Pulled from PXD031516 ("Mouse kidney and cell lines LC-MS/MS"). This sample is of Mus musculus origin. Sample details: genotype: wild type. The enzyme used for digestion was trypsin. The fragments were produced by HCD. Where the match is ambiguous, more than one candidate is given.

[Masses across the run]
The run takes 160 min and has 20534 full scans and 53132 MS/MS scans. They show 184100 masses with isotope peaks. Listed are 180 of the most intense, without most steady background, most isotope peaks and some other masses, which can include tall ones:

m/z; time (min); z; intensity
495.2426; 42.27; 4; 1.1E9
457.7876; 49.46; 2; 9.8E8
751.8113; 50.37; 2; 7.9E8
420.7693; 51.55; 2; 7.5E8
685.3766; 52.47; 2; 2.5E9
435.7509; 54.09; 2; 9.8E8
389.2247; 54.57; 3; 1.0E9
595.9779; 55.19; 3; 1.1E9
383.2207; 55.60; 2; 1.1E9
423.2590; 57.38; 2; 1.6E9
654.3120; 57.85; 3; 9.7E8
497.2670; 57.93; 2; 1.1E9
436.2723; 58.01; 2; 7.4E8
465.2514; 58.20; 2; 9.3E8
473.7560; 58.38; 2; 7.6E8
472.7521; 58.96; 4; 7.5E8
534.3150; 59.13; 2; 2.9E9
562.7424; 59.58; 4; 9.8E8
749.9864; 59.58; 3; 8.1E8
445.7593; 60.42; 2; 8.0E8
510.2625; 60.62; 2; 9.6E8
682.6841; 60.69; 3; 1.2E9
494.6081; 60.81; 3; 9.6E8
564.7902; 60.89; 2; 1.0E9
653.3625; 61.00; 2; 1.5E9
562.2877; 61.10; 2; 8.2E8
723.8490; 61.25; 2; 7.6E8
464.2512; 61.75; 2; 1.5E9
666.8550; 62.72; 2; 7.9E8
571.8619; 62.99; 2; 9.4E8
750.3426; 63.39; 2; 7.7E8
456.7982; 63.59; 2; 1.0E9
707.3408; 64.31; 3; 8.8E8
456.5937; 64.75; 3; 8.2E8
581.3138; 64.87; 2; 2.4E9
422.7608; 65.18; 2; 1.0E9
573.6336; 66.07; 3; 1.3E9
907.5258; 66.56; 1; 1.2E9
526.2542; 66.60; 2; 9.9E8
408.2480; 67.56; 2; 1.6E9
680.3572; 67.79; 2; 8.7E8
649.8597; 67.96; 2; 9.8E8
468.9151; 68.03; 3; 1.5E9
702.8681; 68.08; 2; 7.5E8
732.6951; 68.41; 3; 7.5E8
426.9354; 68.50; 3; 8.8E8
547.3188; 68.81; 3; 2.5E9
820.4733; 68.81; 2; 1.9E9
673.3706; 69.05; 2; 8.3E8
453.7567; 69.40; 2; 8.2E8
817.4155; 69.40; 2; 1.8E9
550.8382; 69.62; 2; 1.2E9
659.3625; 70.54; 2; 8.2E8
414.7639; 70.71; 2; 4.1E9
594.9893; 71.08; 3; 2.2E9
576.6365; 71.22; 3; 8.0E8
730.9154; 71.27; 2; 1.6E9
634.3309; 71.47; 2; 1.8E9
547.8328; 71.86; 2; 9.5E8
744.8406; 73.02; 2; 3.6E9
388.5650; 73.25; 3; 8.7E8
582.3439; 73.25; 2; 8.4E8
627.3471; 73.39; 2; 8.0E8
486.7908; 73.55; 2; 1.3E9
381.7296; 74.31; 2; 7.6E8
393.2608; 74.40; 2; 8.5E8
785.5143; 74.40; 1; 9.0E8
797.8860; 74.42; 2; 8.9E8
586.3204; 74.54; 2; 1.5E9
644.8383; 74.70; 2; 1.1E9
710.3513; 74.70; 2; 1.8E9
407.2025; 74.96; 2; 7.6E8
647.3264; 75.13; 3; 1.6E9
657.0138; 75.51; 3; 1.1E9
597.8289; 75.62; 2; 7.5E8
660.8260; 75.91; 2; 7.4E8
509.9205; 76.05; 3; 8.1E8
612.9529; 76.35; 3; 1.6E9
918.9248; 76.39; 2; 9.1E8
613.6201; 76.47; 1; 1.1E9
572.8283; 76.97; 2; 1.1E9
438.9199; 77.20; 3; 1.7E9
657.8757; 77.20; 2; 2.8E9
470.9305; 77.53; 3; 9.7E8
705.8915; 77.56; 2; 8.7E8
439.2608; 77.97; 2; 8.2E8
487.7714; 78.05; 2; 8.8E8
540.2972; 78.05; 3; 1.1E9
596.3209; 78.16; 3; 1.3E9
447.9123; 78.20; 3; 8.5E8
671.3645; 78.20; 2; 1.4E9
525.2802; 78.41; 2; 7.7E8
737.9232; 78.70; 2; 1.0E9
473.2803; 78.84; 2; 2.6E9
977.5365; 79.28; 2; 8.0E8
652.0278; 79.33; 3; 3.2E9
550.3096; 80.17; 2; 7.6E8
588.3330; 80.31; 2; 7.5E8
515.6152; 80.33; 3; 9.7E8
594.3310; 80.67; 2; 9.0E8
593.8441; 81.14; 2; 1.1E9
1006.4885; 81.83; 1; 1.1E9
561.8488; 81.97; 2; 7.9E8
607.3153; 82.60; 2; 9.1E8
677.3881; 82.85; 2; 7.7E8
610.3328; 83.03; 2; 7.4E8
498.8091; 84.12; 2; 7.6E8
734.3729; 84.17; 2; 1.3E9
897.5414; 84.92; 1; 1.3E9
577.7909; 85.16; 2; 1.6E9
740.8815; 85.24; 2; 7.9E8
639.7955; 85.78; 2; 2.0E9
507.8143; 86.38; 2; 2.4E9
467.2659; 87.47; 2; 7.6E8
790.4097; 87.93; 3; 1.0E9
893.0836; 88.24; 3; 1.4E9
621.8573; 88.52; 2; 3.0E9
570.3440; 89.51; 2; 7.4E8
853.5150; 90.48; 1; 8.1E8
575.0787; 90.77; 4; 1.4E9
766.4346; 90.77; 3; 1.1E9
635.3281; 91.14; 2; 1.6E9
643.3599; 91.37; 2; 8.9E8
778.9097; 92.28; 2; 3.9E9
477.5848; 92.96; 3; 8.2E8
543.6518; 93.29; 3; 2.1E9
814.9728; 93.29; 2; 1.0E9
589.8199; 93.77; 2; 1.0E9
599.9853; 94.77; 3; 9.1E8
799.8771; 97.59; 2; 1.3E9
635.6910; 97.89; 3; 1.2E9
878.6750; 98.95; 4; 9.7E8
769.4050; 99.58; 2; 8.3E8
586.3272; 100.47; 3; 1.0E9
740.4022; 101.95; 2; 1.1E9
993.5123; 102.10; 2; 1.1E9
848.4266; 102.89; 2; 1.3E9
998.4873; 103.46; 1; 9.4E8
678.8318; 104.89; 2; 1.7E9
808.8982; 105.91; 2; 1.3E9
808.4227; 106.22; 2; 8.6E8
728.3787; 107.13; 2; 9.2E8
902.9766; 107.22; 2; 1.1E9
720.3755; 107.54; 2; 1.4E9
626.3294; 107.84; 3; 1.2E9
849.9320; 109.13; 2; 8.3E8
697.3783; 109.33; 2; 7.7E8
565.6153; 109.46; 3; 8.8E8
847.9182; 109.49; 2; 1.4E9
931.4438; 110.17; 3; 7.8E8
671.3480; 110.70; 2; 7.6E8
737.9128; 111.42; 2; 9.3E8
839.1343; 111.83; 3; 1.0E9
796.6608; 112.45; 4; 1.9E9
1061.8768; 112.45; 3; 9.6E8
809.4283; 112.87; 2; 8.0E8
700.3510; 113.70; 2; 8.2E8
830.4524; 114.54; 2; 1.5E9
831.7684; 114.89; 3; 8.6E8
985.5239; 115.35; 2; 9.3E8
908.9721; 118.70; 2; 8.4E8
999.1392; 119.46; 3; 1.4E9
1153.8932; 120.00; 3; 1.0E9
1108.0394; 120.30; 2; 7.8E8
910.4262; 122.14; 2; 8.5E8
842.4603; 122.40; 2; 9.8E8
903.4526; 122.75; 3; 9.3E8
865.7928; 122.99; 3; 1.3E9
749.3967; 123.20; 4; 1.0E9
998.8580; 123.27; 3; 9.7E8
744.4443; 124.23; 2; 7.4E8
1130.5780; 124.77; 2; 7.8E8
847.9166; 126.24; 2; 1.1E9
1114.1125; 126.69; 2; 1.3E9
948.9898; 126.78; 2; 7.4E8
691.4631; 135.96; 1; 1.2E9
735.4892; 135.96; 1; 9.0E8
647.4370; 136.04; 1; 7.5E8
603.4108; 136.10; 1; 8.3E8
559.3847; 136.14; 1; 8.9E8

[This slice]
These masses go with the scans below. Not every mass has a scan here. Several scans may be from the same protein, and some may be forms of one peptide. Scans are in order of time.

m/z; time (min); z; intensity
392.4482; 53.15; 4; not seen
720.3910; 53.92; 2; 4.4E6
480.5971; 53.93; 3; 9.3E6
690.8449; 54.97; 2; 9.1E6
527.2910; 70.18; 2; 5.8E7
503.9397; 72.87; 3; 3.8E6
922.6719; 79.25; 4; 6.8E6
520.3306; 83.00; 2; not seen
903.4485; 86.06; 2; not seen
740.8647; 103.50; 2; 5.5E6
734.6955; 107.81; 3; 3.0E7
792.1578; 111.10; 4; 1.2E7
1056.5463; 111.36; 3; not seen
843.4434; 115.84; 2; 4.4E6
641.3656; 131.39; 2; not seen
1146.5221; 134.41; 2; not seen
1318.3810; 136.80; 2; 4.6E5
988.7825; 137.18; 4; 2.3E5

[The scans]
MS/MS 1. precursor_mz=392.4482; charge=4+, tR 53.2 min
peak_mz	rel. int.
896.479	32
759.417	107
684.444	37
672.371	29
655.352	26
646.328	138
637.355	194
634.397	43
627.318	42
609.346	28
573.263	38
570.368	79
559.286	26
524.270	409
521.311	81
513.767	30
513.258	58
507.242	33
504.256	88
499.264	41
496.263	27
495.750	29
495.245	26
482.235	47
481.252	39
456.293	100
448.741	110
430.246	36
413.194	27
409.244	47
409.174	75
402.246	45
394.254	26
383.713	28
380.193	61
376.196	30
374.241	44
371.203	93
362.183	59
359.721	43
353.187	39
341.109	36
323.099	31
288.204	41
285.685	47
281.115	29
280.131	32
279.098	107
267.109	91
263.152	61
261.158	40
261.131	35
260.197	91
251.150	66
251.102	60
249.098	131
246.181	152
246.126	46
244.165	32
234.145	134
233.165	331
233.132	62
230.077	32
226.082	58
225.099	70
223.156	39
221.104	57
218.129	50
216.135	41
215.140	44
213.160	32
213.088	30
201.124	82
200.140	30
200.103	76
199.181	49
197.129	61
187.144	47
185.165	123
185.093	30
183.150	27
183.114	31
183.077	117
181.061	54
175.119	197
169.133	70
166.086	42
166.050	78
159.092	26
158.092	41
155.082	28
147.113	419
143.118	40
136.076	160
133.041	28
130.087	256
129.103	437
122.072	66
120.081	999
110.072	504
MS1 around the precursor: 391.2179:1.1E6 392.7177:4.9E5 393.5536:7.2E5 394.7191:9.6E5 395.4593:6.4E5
Peak annotations: 147.113 = y1; 234.145 = y2; 371.203 = y3; 499.264 = y4; 646.328 = y5; 759.417 = y6; 896.479 = y7; 448.741 = y7 2+; 513.258 = y8 2+; 627.318 = y10 2+; 200.103 = b2; 129.103 = y1-H2O; 130.087 = y1-NH3; 216.135 = y2-H2O; 353.187 = y3-H2O; 481.252 = y4-H2O; 482.235 = y4-NH3; 504.256 = y8-H2O 2+; 183.077 = b2-NH3; 362.183 = int(IEH-H2O); 380.193 = int(IEH); 413.194 = int(FQH); 110.072 = imm(H); 120.081 = imm(F)
Call: AQNDIEHLFQHSK
Match probability: 99%
Lower-ranked matches: none in contention
Source protein: Protein CIP2A (Cip2a, Q8BWY9)

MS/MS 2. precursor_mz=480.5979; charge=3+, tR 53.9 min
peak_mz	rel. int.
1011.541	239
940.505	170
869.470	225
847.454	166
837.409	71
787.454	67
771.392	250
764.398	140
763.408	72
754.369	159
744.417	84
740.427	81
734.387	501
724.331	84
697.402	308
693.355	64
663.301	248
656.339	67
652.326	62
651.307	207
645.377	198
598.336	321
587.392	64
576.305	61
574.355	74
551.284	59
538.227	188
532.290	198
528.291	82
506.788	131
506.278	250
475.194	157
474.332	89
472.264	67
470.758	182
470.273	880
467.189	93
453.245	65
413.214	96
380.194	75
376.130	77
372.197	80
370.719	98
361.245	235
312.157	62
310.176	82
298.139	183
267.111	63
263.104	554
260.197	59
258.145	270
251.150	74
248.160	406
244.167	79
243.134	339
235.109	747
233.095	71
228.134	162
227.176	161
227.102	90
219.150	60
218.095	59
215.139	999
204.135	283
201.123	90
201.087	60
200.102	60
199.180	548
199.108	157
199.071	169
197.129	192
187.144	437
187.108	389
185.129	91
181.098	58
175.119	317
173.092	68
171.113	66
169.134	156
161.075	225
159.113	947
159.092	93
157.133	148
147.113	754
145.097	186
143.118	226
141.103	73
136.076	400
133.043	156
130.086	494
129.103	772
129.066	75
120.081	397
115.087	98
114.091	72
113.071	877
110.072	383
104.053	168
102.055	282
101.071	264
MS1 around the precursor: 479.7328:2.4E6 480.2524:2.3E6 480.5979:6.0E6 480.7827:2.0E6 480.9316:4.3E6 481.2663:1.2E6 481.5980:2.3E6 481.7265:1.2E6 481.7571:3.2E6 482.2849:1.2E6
Peak annotations: 147.113 = y1; 248.160 = y2; 361.245 = y3; 474.332 = y4; 740.427 = y6; 370.719 = y6 2+; 869.470 = y7; 940.505 = y8; 470.758 = y8 2+; 1011.541 = y9; 506.278 = y9 2+; 243.134 = b2; 837.409 = b8; 129.103 = y1-H2O; 130.086 = y1-NH3; 312.157 = b3-H2O; 215.139 = a2; 258.145 = int(SVA); 380.194 = int(HEI); 467.189 = int(AEHE); 102.055 = imm(E); 110.072 = imm(H)
Call: LESVAAEHEILTK
Match probability: 99%
Lower-ranked matches: none in contention
Source protein: Protein CIP2A (Cip2a, Q8BWY9)

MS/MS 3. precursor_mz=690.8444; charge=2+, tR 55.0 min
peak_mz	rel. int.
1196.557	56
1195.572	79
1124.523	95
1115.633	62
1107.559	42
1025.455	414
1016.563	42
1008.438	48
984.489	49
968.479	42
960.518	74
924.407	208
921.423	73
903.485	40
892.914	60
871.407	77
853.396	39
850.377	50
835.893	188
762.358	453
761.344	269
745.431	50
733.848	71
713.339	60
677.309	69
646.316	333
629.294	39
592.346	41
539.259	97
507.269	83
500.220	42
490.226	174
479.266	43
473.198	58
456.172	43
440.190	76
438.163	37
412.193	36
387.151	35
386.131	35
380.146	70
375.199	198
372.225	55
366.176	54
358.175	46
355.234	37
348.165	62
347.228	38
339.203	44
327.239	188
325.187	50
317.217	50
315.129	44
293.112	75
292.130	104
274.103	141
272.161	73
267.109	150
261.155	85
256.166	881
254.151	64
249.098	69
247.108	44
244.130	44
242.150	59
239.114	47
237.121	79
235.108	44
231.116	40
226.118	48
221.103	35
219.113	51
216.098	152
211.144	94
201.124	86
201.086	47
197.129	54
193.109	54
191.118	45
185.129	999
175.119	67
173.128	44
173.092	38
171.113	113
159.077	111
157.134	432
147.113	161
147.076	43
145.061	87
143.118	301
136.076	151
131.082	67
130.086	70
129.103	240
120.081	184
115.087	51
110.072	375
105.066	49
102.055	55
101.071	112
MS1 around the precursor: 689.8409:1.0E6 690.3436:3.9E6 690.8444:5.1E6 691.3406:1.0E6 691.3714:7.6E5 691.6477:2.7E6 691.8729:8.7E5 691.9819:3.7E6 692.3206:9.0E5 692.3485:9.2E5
Peak annotations: 147.113 = y1; 317.217 = y3; 745.431 = y7; 960.518 = y9; 1107.559 = y10; 159.077 = b2; 274.103 = b3; 129.103 = y1-H2O; 130.086 = y1-NH3; 131.082 = a2; 101.071 = imm(Q); 120.081 = imm(F)
Call: SADFSQNTNVGIK
Match probability: 90%
Lower-ranked matches: none in contention
Source protein: Fanconi anemia group I protein homolog (Fanci, Q8K368)

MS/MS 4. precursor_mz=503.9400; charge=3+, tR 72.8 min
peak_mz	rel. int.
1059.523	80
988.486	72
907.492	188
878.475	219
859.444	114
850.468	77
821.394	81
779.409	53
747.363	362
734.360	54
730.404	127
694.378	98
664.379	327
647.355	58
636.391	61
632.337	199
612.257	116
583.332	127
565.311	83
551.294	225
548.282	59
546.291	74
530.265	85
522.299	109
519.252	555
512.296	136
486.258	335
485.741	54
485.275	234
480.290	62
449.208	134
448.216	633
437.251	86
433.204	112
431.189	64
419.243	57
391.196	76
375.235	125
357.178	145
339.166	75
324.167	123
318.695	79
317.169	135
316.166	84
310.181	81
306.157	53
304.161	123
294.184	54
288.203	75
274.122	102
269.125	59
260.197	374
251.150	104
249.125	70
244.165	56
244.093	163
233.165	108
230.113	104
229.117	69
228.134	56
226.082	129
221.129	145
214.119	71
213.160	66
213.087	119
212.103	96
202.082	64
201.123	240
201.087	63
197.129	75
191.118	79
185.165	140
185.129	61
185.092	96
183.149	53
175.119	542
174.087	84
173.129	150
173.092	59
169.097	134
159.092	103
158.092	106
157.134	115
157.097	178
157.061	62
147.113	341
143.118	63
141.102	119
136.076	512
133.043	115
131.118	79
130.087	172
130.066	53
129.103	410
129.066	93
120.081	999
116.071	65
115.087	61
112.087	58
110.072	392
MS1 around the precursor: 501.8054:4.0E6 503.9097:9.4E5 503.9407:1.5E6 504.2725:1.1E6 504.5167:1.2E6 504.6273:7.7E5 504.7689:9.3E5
Peak annotations: 175.119 = y1; 304.161 = y2; 391.196 = y3; 448.216 = y4; 519.252 = y5; 632.337 = y6; 747.363 = y7; 324.167 = b3; 437.251 = b4; 551.294 = b5; 664.379 = b6; 878.475 = b8; 158.092 = y1-NH3; 431.189 = y4-NH3; 169.097 = b2-H2O; 306.157 = b3-H2O; 419.243 = b4-H2O; 647.355 = b6-NH3; 357.178 = int(DLAG); 110.072 = imm(H); 112.087 = imm(R-NH3)
Call: VSHLNLVDLAGSER
Match probability: 99%
Lower-ranked matches: none in contention
Source protein: Centromere-associated protein E (Cenpe, Q6RT24)

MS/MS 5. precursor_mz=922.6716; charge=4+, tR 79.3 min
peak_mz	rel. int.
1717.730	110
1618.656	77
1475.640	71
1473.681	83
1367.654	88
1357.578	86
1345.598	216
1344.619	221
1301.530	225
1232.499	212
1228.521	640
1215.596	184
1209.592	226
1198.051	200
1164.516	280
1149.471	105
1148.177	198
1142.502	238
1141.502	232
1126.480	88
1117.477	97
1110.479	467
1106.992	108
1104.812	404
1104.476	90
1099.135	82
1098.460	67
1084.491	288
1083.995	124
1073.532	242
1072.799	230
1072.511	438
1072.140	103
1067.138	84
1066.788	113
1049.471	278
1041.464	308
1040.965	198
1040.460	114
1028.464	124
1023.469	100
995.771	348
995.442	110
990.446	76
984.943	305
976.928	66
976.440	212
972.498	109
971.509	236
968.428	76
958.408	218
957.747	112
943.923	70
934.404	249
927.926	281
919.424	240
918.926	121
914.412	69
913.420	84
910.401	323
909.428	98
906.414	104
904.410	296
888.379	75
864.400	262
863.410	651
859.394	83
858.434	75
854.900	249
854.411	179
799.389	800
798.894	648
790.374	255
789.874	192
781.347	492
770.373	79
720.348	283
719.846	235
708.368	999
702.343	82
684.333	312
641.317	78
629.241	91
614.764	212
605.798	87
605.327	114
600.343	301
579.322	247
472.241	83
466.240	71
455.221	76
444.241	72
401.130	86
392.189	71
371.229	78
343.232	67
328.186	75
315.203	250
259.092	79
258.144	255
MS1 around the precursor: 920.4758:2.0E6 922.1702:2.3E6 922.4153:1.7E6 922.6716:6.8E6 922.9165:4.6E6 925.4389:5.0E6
Peak annotations: 315.203 = y3; 444.241 = y4; 600.343 = y5; 971.509 = y8; 1209.592 = y10; 1367.654 = y12; 684.333 = y12 2+; 719.846 = y13 2+; 770.373 = y14 2+; 798.894 = y15 2+; 863.410 = y16 2+; 927.926 = y17 2+; 984.943 = y18 2+; 1049.471 = y19 2+; 1106.992 = y20 2+; 781.347 = y21 3+; 957.747 = y25 3+; 995.442 = y26 3+; 1028.464 = y27 3+; 1072.140 = y28 3+; 1110.479 = y29 3+; 1148.177 = y30 3+; 472.241 = b5; 702.343 = b7; 1215.596 = b11; 1473.681 = b13; 1717.730 = b15; 859.394 = b15 2+; 789.874 = y15-H2O 2+; 790.374 = y15-NH3 2+; 854.411 = y16-H2O 2+; 854.900 = y16-NH3 2+; 918.926 = y17-H2O 2+; 919.424 = y17-NH3 2+; 976.440 = y18-NH3 2+; 1040.460 = y19-H2O 2+; 1040.965 = y19-NH3 2+; 1098.460 = y20-NH3 2+; 259.092 = int(EE); 328.186 = int(VLD); 720.348 = y13 2+ isotope; 799.389 = y15 2+ isotope; 995.771 = y26 3+ isotope; 1041.464 = y19-NH3 2+ isotope
Call: GSVLDMVLREDEEDENEEGTASAHTQQDREPAK as its M+2 isotope
Match probability: 99%
Lower-ranked matches: none in contention
Source protein: Fanconi anemia group I protein homolog (Fanci, Q8K368)

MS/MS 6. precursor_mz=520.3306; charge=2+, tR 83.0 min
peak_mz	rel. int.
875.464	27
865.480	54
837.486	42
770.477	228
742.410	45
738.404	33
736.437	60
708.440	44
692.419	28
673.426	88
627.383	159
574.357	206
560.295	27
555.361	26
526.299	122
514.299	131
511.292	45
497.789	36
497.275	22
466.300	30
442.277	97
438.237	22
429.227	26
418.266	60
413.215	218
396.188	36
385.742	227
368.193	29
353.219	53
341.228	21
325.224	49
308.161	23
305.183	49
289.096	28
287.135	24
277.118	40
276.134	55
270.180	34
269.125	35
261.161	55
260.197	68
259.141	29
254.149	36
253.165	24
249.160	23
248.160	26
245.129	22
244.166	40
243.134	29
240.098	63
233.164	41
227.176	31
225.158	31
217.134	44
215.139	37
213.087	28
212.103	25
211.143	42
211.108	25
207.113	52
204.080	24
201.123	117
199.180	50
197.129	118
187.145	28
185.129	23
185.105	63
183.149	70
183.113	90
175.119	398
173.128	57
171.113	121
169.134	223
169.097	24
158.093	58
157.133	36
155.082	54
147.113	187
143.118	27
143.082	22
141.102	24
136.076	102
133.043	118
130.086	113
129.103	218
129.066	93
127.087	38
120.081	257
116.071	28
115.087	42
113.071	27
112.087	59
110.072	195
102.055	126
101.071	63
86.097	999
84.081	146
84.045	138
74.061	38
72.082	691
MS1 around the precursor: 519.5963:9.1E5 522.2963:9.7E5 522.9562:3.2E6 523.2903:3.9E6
Peak annotations: 147.113 = y1; 305.183 = y3; 418.266 = y4; 574.357 = y6; 673.426 = y7; 770.477 = y8; 385.742 = y8 2+; 171.113 = b2; 270.180 = b3; 466.300 = b5; 129.103 = y1-H2O; 130.086 = y1-NH3; 201.123 = y2-NH3; 143.118 = a2; 254.149 = int(GVP); 353.219 = int(GVPV); 72.082 = imm(V); 84.081 = imm(K-NH3); 86.097 = imm(L/I)
Call: LGVPVGVLSAK
Match probability: 99%
Lower-ranked matches: none in contention
Source protein: Fanconi anemia group A protein homolog (Fanca, Q9JL70)

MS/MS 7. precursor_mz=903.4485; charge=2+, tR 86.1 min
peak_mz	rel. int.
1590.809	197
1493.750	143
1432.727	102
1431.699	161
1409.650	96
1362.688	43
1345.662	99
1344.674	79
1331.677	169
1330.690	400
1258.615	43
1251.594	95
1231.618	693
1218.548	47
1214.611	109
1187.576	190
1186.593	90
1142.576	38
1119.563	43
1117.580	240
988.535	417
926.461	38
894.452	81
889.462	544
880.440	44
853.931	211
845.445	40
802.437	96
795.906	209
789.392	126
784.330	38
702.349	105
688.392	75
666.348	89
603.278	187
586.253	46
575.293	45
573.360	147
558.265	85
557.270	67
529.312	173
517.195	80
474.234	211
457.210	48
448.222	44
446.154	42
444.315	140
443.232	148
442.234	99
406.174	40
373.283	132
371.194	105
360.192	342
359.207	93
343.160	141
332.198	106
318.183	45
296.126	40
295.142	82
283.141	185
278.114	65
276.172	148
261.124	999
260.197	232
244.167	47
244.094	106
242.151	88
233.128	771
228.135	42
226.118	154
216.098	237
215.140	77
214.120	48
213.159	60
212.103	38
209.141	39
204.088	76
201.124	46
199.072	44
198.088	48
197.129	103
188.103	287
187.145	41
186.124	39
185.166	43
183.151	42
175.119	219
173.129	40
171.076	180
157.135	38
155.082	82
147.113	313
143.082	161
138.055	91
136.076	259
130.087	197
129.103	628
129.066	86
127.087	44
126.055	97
Peak annotations: 147.113 = y1; 260.197 = y2; 373.283 = y3; 444.315 = y4; 573.360 = y5; 688.392 = y6; 802.437 = y7; 889.462 = y8; 988.535 = y9; 1117.580 = y10; 1231.618 = y11; 1330.690 = y12; 1493.750 = y13; 1590.809 = y14; 795.906 = y14 2+; 216.098 = b2; 129.103 = y1-H2O; 130.087 = y1-NH3; 198.088 = b2-H2O; 199.072 = b2-NH3; 295.142 = b3-H2O; 296.126 = b3-NH3; 557.270 = b5-H2O; 188.103 = a2; 894.452 = p-H2O 2+; 343.160 = int(VNE); 360.192 = int(PYV); 442.234 = int(VNEV); 446.154 = int(SNDE); 474.234 = int(PYVN); 603.278 = int(PYVNE); 702.349 = int(PYVNEV); 136.076 = imm(Y)
Call: NTPYVNEVSNDEALLK
Match probability: 99%
Lower-ranked matches: none in contention
Source protein: Centromere-associated protein E (Cenpe, Q6RT24)

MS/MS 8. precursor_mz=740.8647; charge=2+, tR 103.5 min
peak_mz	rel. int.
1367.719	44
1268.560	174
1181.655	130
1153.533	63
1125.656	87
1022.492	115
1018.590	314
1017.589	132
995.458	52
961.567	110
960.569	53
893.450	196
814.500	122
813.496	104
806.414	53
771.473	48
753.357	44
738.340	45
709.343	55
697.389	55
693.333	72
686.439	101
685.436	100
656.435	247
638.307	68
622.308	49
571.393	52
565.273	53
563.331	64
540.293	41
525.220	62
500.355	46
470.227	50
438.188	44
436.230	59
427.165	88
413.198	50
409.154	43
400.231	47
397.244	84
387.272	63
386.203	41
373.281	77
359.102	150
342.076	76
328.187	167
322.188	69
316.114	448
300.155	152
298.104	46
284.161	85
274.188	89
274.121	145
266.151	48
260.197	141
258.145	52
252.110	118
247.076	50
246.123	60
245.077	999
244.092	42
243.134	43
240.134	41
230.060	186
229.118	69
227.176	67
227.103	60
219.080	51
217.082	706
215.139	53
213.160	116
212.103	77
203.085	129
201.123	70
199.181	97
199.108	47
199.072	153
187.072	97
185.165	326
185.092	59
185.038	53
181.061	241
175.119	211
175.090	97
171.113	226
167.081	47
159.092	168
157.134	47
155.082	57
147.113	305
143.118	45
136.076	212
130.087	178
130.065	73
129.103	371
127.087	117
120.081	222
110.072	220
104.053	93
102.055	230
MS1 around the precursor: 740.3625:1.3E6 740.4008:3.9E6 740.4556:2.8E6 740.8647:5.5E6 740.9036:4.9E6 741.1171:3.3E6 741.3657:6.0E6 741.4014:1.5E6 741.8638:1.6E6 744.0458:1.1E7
Peak annotations: 175.119 = y1; 322.188 = y2; 565.273 = y4; 693.333 = y5; 806.414 = y6; 893.450 = y7; 1022.492 = y8; 1153.533 = y9; 1268.560 = y10; 213.160 = b2; 328.187 = b3; 185.165 = a2; 102.055 = imm(E); 104.053 = imm(M); 120.081 = imm(F)
Call: VIDMESLQNEFR
Match probability: 90%
Lower-ranked matches: none in contention
Source protein: Centromere-associated protein E (Cenpe, Q6RT24)
Likely also present: LGEYGFQNAILVR, 2+, precursor 740.40. Ions: 171.113 = b2; 274.188 = y2; 300.155 = b3; 387.272 = y3; 500.355 = y4; 571.393 = y5; 685.436 = y6; 813.496 = y7; 960.569 = y8; 1017.589 = y9

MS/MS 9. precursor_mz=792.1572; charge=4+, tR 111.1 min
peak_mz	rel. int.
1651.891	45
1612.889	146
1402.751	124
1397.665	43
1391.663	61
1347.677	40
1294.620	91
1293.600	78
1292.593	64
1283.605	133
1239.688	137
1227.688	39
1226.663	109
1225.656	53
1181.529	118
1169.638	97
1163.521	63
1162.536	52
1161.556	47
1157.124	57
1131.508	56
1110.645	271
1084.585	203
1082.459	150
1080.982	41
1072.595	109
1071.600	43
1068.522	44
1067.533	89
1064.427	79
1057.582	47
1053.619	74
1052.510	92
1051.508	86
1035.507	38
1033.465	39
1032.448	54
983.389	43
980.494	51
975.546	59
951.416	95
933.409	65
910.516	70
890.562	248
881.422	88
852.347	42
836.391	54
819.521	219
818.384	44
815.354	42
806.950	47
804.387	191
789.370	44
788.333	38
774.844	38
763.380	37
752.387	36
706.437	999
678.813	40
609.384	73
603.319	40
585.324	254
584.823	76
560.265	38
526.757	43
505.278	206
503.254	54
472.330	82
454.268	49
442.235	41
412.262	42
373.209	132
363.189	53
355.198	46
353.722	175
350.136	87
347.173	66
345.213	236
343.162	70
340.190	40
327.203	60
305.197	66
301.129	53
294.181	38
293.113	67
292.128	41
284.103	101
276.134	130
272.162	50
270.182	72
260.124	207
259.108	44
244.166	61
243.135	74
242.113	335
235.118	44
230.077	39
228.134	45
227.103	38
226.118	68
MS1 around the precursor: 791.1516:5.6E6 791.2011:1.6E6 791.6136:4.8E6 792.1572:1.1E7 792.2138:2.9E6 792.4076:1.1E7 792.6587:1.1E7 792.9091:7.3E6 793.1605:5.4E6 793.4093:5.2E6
Peak annotations: 472.330 = y4; 609.384 = y5; 305.197 = y5 2+; 706.437 = y6; 353.722 = y6 2+; 819.521 = y7; 890.562 = y8; 1053.619 = y9; 1110.645 = y10; 1239.688 = y11; 1402.751 = y12; 1612.889 = y14; 806.950 = y14 2+; 975.546 = y17 2+; 1347.677 = y25 2+; 260.124 = b3; 373.209 = b4; 603.319 = b6; 345.213 = y6-NH3 2+; 242.113 = b3-H2O; 355.198 = b4-H2O; 454.268 = b5-H2O; 230.077 = int(GDG); 235.118 = int(PH); 270.182 = int(GIV); 272.162 = int(TGI); 292.128 = int(GYA); 293.113 = int(YE); 350.136 = int(YEG); 503.254 = int(PIYE)
Call: TTGIVMD[Dehydrated]SGDGVTHTVPIYEGYALPHAILR
Match probability: 35%
Lower-ranked matches: TTGIVMDSGD[Dehydrated]GVTHTVPIYEGYALPHAILR (35%); TTGIVMDS[Dehydrated]GDGVTHTVPIYEGYALPHAILR (15%); TTGIVMDSGDGVT[Dehydrated]HTVPIYEGYALPHAILR (5%)
Source protein: Actin, cytoplasmic 1 (Actb, P60710) (or a close relative)

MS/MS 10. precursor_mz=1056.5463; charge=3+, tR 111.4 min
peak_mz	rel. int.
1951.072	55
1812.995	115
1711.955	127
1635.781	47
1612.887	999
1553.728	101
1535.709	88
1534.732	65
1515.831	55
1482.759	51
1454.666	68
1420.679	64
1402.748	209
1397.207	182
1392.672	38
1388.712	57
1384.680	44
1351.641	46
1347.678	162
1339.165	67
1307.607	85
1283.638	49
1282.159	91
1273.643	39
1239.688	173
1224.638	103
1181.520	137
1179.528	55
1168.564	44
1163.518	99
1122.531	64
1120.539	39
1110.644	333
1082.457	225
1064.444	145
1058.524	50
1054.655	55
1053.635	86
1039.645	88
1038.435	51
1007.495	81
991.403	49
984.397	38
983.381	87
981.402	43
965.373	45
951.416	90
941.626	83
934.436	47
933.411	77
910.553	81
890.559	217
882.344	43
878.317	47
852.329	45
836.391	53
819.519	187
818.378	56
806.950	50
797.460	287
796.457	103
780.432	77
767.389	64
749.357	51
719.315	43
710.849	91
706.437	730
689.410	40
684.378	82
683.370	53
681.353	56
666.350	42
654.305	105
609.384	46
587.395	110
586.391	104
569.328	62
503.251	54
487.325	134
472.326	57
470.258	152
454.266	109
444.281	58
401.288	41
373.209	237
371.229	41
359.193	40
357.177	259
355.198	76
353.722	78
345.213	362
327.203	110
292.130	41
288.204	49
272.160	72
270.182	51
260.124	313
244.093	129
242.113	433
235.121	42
Peak annotations: none made
Call: no peptide assigned

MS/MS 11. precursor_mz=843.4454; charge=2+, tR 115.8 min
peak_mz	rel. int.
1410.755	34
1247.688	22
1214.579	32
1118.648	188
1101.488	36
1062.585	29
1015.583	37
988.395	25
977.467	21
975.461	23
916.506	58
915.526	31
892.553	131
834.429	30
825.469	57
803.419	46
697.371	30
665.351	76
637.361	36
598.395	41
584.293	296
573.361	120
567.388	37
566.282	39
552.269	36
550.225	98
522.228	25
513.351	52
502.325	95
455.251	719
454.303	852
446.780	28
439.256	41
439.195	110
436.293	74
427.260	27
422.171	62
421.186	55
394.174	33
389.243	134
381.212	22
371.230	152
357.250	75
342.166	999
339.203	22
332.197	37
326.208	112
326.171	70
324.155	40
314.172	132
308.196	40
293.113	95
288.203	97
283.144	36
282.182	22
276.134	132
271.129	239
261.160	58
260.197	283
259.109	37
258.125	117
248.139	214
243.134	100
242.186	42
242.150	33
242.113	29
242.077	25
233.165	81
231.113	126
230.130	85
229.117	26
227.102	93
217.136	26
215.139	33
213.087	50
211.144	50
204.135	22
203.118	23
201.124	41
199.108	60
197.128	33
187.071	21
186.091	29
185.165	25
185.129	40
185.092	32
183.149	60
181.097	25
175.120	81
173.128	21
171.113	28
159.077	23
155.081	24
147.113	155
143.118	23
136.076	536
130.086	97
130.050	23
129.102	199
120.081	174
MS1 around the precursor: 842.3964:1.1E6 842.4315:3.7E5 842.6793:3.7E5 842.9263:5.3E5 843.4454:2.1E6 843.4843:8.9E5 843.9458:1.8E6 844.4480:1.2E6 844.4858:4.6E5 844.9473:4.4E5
Peak annotations: 147.113 = y1; 260.197 = y2; 357.250 = y3; 454.303 = y4; 567.388 = y5; 892.553 = y8; 446.780 = y8 2+; 1118.648 = y10; 1247.688 = y11; 1410.755 = y12; 276.134 = b2; 439.195 = b3; 129.102 = y1-H2O; 130.086 = y1-NH3; 242.186 = y2-H2O; 436.293 = y4-H2O; 697.371 = y12-NH3 2+; 258.125 = b2-H2O; 259.109 = b2-NH3; 421.186 = b3-H2O; 422.171 = b3-NH3; 550.225 = b4-H2O; 1101.488 = b9-H2O; 1214.579 = b10-H2O; 248.139 = a2; 308.196 = int(LPP); 324.155 = int(PEP); 326.171 = int(PDL); 439.256 = int(PDLL); 552.269 = int(PEPDL); 665.351 = int(PEPDLL); 120.081 = imm(F); 136.076 = imm(Y)
Call: QFYEPEPDLLPPLK
Match probability: 99%
Lower-ranked matches: none in contention
Source protein: Fanconi anemia group I protein homolog (Fanci, Q8K368)

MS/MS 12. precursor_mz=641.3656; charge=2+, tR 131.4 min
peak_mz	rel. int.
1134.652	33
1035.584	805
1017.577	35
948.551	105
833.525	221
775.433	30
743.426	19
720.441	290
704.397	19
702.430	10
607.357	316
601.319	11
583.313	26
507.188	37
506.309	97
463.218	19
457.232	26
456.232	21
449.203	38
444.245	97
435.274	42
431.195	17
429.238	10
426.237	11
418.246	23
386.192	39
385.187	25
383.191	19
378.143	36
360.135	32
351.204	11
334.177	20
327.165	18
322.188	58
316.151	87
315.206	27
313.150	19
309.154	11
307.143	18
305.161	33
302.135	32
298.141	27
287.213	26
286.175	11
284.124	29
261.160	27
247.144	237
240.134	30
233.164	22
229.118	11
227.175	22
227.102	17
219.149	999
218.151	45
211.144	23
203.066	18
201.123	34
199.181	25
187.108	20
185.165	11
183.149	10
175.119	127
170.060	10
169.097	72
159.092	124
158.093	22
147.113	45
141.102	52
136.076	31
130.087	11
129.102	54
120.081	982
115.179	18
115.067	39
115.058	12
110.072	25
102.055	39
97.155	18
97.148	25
Peak annotations: 175.119 = y1; 322.188 = y2; 435.274 = y3; 506.309 = y4; 607.357 = y5; 720.441 = y6; 833.525 = y7; 948.551 = y8; 1035.584 = y9; 1134.652 = y10; 247.144 = b2; 334.177 = b3; 449.203 = b4; 158.093 = y1-NH3; 305.161 = y2-NH3; 418.246 = y3-NH3; 702.430 = y6-H2O; 1017.577 = y9-H2O; 431.195 = b4-H2O; 219.149 = a2; 169.097 = int(VS-H2O); 187.108 = int(VS); 199.181 = int(LL-CO); 201.123 = int(DL-CO); 203.066 = int(SD); 227.175 = int(LL); 229.118 = int(DL); 233.164 = int(LF-CO); 261.160 = int(LF); 284.124 = int(VSD-H2O); 286.175 = int(LTA); 298.141 = int(SDL-H2O); 302.135 = int(VSD); 316.151 = int(SDL); 429.238 = int(SDLL); 120.081 = imm(F)
Call: FVSDLLTALFR
Match probability: 99%
Lower-ranked matches: none in contention
Source protein: Fanconi anemia group I protein homolog (Fanci, Q8K368)

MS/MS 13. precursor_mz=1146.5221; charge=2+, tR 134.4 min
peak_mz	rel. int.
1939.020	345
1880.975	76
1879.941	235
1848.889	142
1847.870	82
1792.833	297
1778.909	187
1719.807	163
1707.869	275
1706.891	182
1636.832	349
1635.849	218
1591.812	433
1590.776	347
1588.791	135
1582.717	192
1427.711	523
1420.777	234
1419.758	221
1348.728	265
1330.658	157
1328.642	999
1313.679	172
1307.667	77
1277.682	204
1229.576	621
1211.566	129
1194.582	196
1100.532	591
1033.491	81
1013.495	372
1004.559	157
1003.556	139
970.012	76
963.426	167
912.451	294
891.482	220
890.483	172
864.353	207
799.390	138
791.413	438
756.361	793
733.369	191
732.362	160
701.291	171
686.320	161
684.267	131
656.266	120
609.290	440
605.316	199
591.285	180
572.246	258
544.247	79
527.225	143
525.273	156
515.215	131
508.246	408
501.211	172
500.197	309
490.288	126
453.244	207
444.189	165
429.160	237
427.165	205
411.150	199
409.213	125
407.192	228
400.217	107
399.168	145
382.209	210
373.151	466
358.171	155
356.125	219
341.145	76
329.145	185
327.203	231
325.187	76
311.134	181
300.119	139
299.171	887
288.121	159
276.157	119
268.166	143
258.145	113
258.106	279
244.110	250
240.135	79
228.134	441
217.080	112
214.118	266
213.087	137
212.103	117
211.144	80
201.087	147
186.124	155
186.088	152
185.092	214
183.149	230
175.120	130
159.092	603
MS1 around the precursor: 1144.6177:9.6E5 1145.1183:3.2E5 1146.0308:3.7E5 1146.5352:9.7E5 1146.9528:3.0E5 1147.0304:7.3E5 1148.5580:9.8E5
Peak annotations: 409.213 = y3; 686.320 = y5; 799.390 = y6; 1033.491 = y8; 1582.717 = y13; 1792.833 = y15; 213.087 = b2; 300.119 = b3; 429.160 = b4; 500.197 = b5; 411.150 = b4-H2O; 185.092 = a2
Call: DPSEAPITFDADSFLNYFDK
Match probability: 90%
Lower-ranked matches: none in contention
Source protein: Protein ecdysoneless homolog (Ecd, Q9CS74)
Likely also present: INALTAASEAAC[Carbamidomethyl]LIVSVDETIK, 2+, precursor 1145.11. Ions: 228.134 = b2; 299.171 = b3; 490.288 = y4; 605.316 = y5; 791.413 = y7; 890.483 = y8

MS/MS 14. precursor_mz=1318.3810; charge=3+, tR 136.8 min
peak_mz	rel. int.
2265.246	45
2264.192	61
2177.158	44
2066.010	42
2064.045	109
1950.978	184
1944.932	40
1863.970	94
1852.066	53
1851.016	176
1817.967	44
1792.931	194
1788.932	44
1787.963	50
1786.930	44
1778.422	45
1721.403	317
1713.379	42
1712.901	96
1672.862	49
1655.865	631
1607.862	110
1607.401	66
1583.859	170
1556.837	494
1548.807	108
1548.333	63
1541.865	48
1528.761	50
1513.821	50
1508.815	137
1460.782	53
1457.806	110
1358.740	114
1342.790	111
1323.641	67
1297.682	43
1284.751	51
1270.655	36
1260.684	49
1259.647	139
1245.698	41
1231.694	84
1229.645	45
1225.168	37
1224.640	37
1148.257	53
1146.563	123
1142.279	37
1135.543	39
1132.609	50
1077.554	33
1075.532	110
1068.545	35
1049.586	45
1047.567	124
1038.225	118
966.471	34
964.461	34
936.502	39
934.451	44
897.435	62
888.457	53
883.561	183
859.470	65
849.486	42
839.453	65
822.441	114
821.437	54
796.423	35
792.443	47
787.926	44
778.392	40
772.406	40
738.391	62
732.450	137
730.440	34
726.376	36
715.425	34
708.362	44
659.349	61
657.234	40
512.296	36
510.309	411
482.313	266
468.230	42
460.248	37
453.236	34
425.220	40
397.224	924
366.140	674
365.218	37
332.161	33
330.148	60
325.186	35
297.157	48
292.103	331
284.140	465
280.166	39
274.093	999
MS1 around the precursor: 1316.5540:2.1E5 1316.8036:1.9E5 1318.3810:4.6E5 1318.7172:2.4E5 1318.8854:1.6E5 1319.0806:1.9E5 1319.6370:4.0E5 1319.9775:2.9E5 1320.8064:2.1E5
Peak annotations: 460.248 = y4; 659.349 = y6; 859.470 = y8; 1075.532 = y10; 1146.563 = y11; 1259.647 = y12; 1358.740 = y13; 1655.865 = y16; 1792.931 = y17; 1863.970 = y18; 1950.978 = y19; 2064.045 = y20; 2177.158 = y21; 2264.192 = y22; 1132.609 = y22 2+; 1224.640 = y24 2+; 1556.837 = y30 2+; 1672.862 = y32 2+; 1721.403 = y33 2+; 397.224 = b3; 510.309 = b4; 738.391 = b6; 839.453 = b7; 936.502 = b8; 888.457 = y17-NH3 2+; 1548.333 = y30-NH3 2+; 1712.901 = y33-NH3 2+; 821.437 = b7-H2O; 482.313 = a4; 284.140 = int(PW); 330.148 = int(PMT); 822.441 = b7-H2O isotope
Call: IPWLPMTPPTIQQALSIISAHPEAVLASESIQAAVDR as its M+2 isotope
Match probability: 99%
Lower-ranked matches: none in contention
Source protein: Protein ecdysoneless homolog (Ecd, Q9CS74)

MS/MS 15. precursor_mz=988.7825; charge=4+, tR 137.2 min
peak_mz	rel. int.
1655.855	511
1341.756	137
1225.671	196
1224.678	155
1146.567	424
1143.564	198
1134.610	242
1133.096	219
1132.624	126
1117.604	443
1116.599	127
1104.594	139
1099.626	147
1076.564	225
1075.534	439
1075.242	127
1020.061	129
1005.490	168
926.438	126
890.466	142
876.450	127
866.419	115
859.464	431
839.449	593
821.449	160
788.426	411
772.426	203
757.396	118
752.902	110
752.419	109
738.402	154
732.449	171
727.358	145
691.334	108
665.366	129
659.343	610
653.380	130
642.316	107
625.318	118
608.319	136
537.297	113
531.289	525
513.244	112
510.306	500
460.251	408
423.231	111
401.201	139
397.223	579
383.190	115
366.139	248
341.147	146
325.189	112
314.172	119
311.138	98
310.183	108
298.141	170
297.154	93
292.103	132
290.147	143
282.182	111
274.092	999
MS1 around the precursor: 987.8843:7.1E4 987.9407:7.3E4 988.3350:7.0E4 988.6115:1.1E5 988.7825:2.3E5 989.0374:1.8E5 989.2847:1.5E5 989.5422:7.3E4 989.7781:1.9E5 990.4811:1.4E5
Peak annotations: 290.147 = y2; 460.251 = y4; 531.289 = y5; 659.343 = y6; 772.426 = y7; 859.464 = y8; 1075.534 = y10; 1146.567 = y11; 1655.855 = y16; 397.223 = b3; 510.306 = b4; 738.402 = b6; 839.449 = b7; 1134.610 = b10; 642.316 = y6-NH3; 821.449 = b7-H2O; 1116.599 = b10-H2O; 298.141 = int(PEA); 401.201 = int(LASE); 625.318 = int(PWLPM); 665.366 = int(PPTIQQ); 1117.604 = b10-H2O isotope
Call: IPWLPMTPPTIQQALSIISAHPEAVLASESIQAAVDR as its M+1 isotope
Match probability: 80%
Lower-ranked matches: IPWLPMTPPTIQ[Deamidated]QALSIISAHPEAVLASESIQAAVDR (5%); IPWLPMTPPTIQQ[Deamidated]ALSIISAHPEAVLASESIQAAVDR (5%)
Source protein: Protein ecdysoneless homolog (Ecd, Q9CS74)

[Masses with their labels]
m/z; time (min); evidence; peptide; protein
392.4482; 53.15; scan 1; AQNDIEHLFQHSK; Cip2a
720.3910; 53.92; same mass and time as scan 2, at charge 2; LESVAAEHEILTK; Cip2a
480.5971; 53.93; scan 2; LESVAAEHEILTK; Cip2a
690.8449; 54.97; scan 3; SADFSQNTNVGIK; Fanci
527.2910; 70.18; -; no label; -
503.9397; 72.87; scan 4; VSHLNLVDLAGSER; Cenpe
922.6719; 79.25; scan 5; GSVLDMVLREDEEDENEEGTASAHTQQDREPAK as its M+2 isotope; Fanci
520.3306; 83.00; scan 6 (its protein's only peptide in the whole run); LGVPVGVLSAK; Fanca (rests on one peptide)
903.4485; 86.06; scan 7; NTPYVNEVSNDEALLK; Cenpe
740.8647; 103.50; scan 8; VIDMESLQNEFR; Cenpe
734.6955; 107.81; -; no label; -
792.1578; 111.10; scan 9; TTGIVMD[Dehydrated]SGDGVTHTVPIYEGYALPHAILR (site uncertain); Actb (or a close relative)
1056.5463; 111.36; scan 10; no label; -
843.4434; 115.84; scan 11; QFYEPEPDLLPPLK; Fanci
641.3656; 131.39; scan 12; FVSDLLTALFR; Fanci
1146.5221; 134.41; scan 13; DPSEAPITFDADSFLNYFDK; Ecd
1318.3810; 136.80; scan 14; IPWLPMTPPTIQQALSIISAHPEAVLASESIQAAVDR as its M+2 isotope; Ecd
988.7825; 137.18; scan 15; IPWLPMTPPTIQQALSIISAHPEAVLASESIQAAVDR as its M+1 isotope (uncertain); Ecd

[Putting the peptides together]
- Scans 1 and 2: 2 peptides of Protein CIP2A (Cip2a, Q8BWY9). These scans cover residues 705-717 and 719-731 of its 907 residues.
- Scans 3, 5, 11 and 12: 4 peptides of Fanconi anemia group I protein homolog (Fanci, Q8K368). These scans cover residues 632-645, 725-737, 808-818 and 1290-1322 of its 1330 residues.
- Scans 4, 7 and 8: 3 peptides of Centromere-associated protein E (Cenpe, Q6RT24). These scans cover residues 228-241, 331-346 and 1152-1163 of its 2474 residues.
- Scans 13, 14 and 15: 2 peptides of Protein ecdysoneless homolog (Ecd, Q9CS74). These scans cover residues 157-193 and 475-494 of its 641 residues.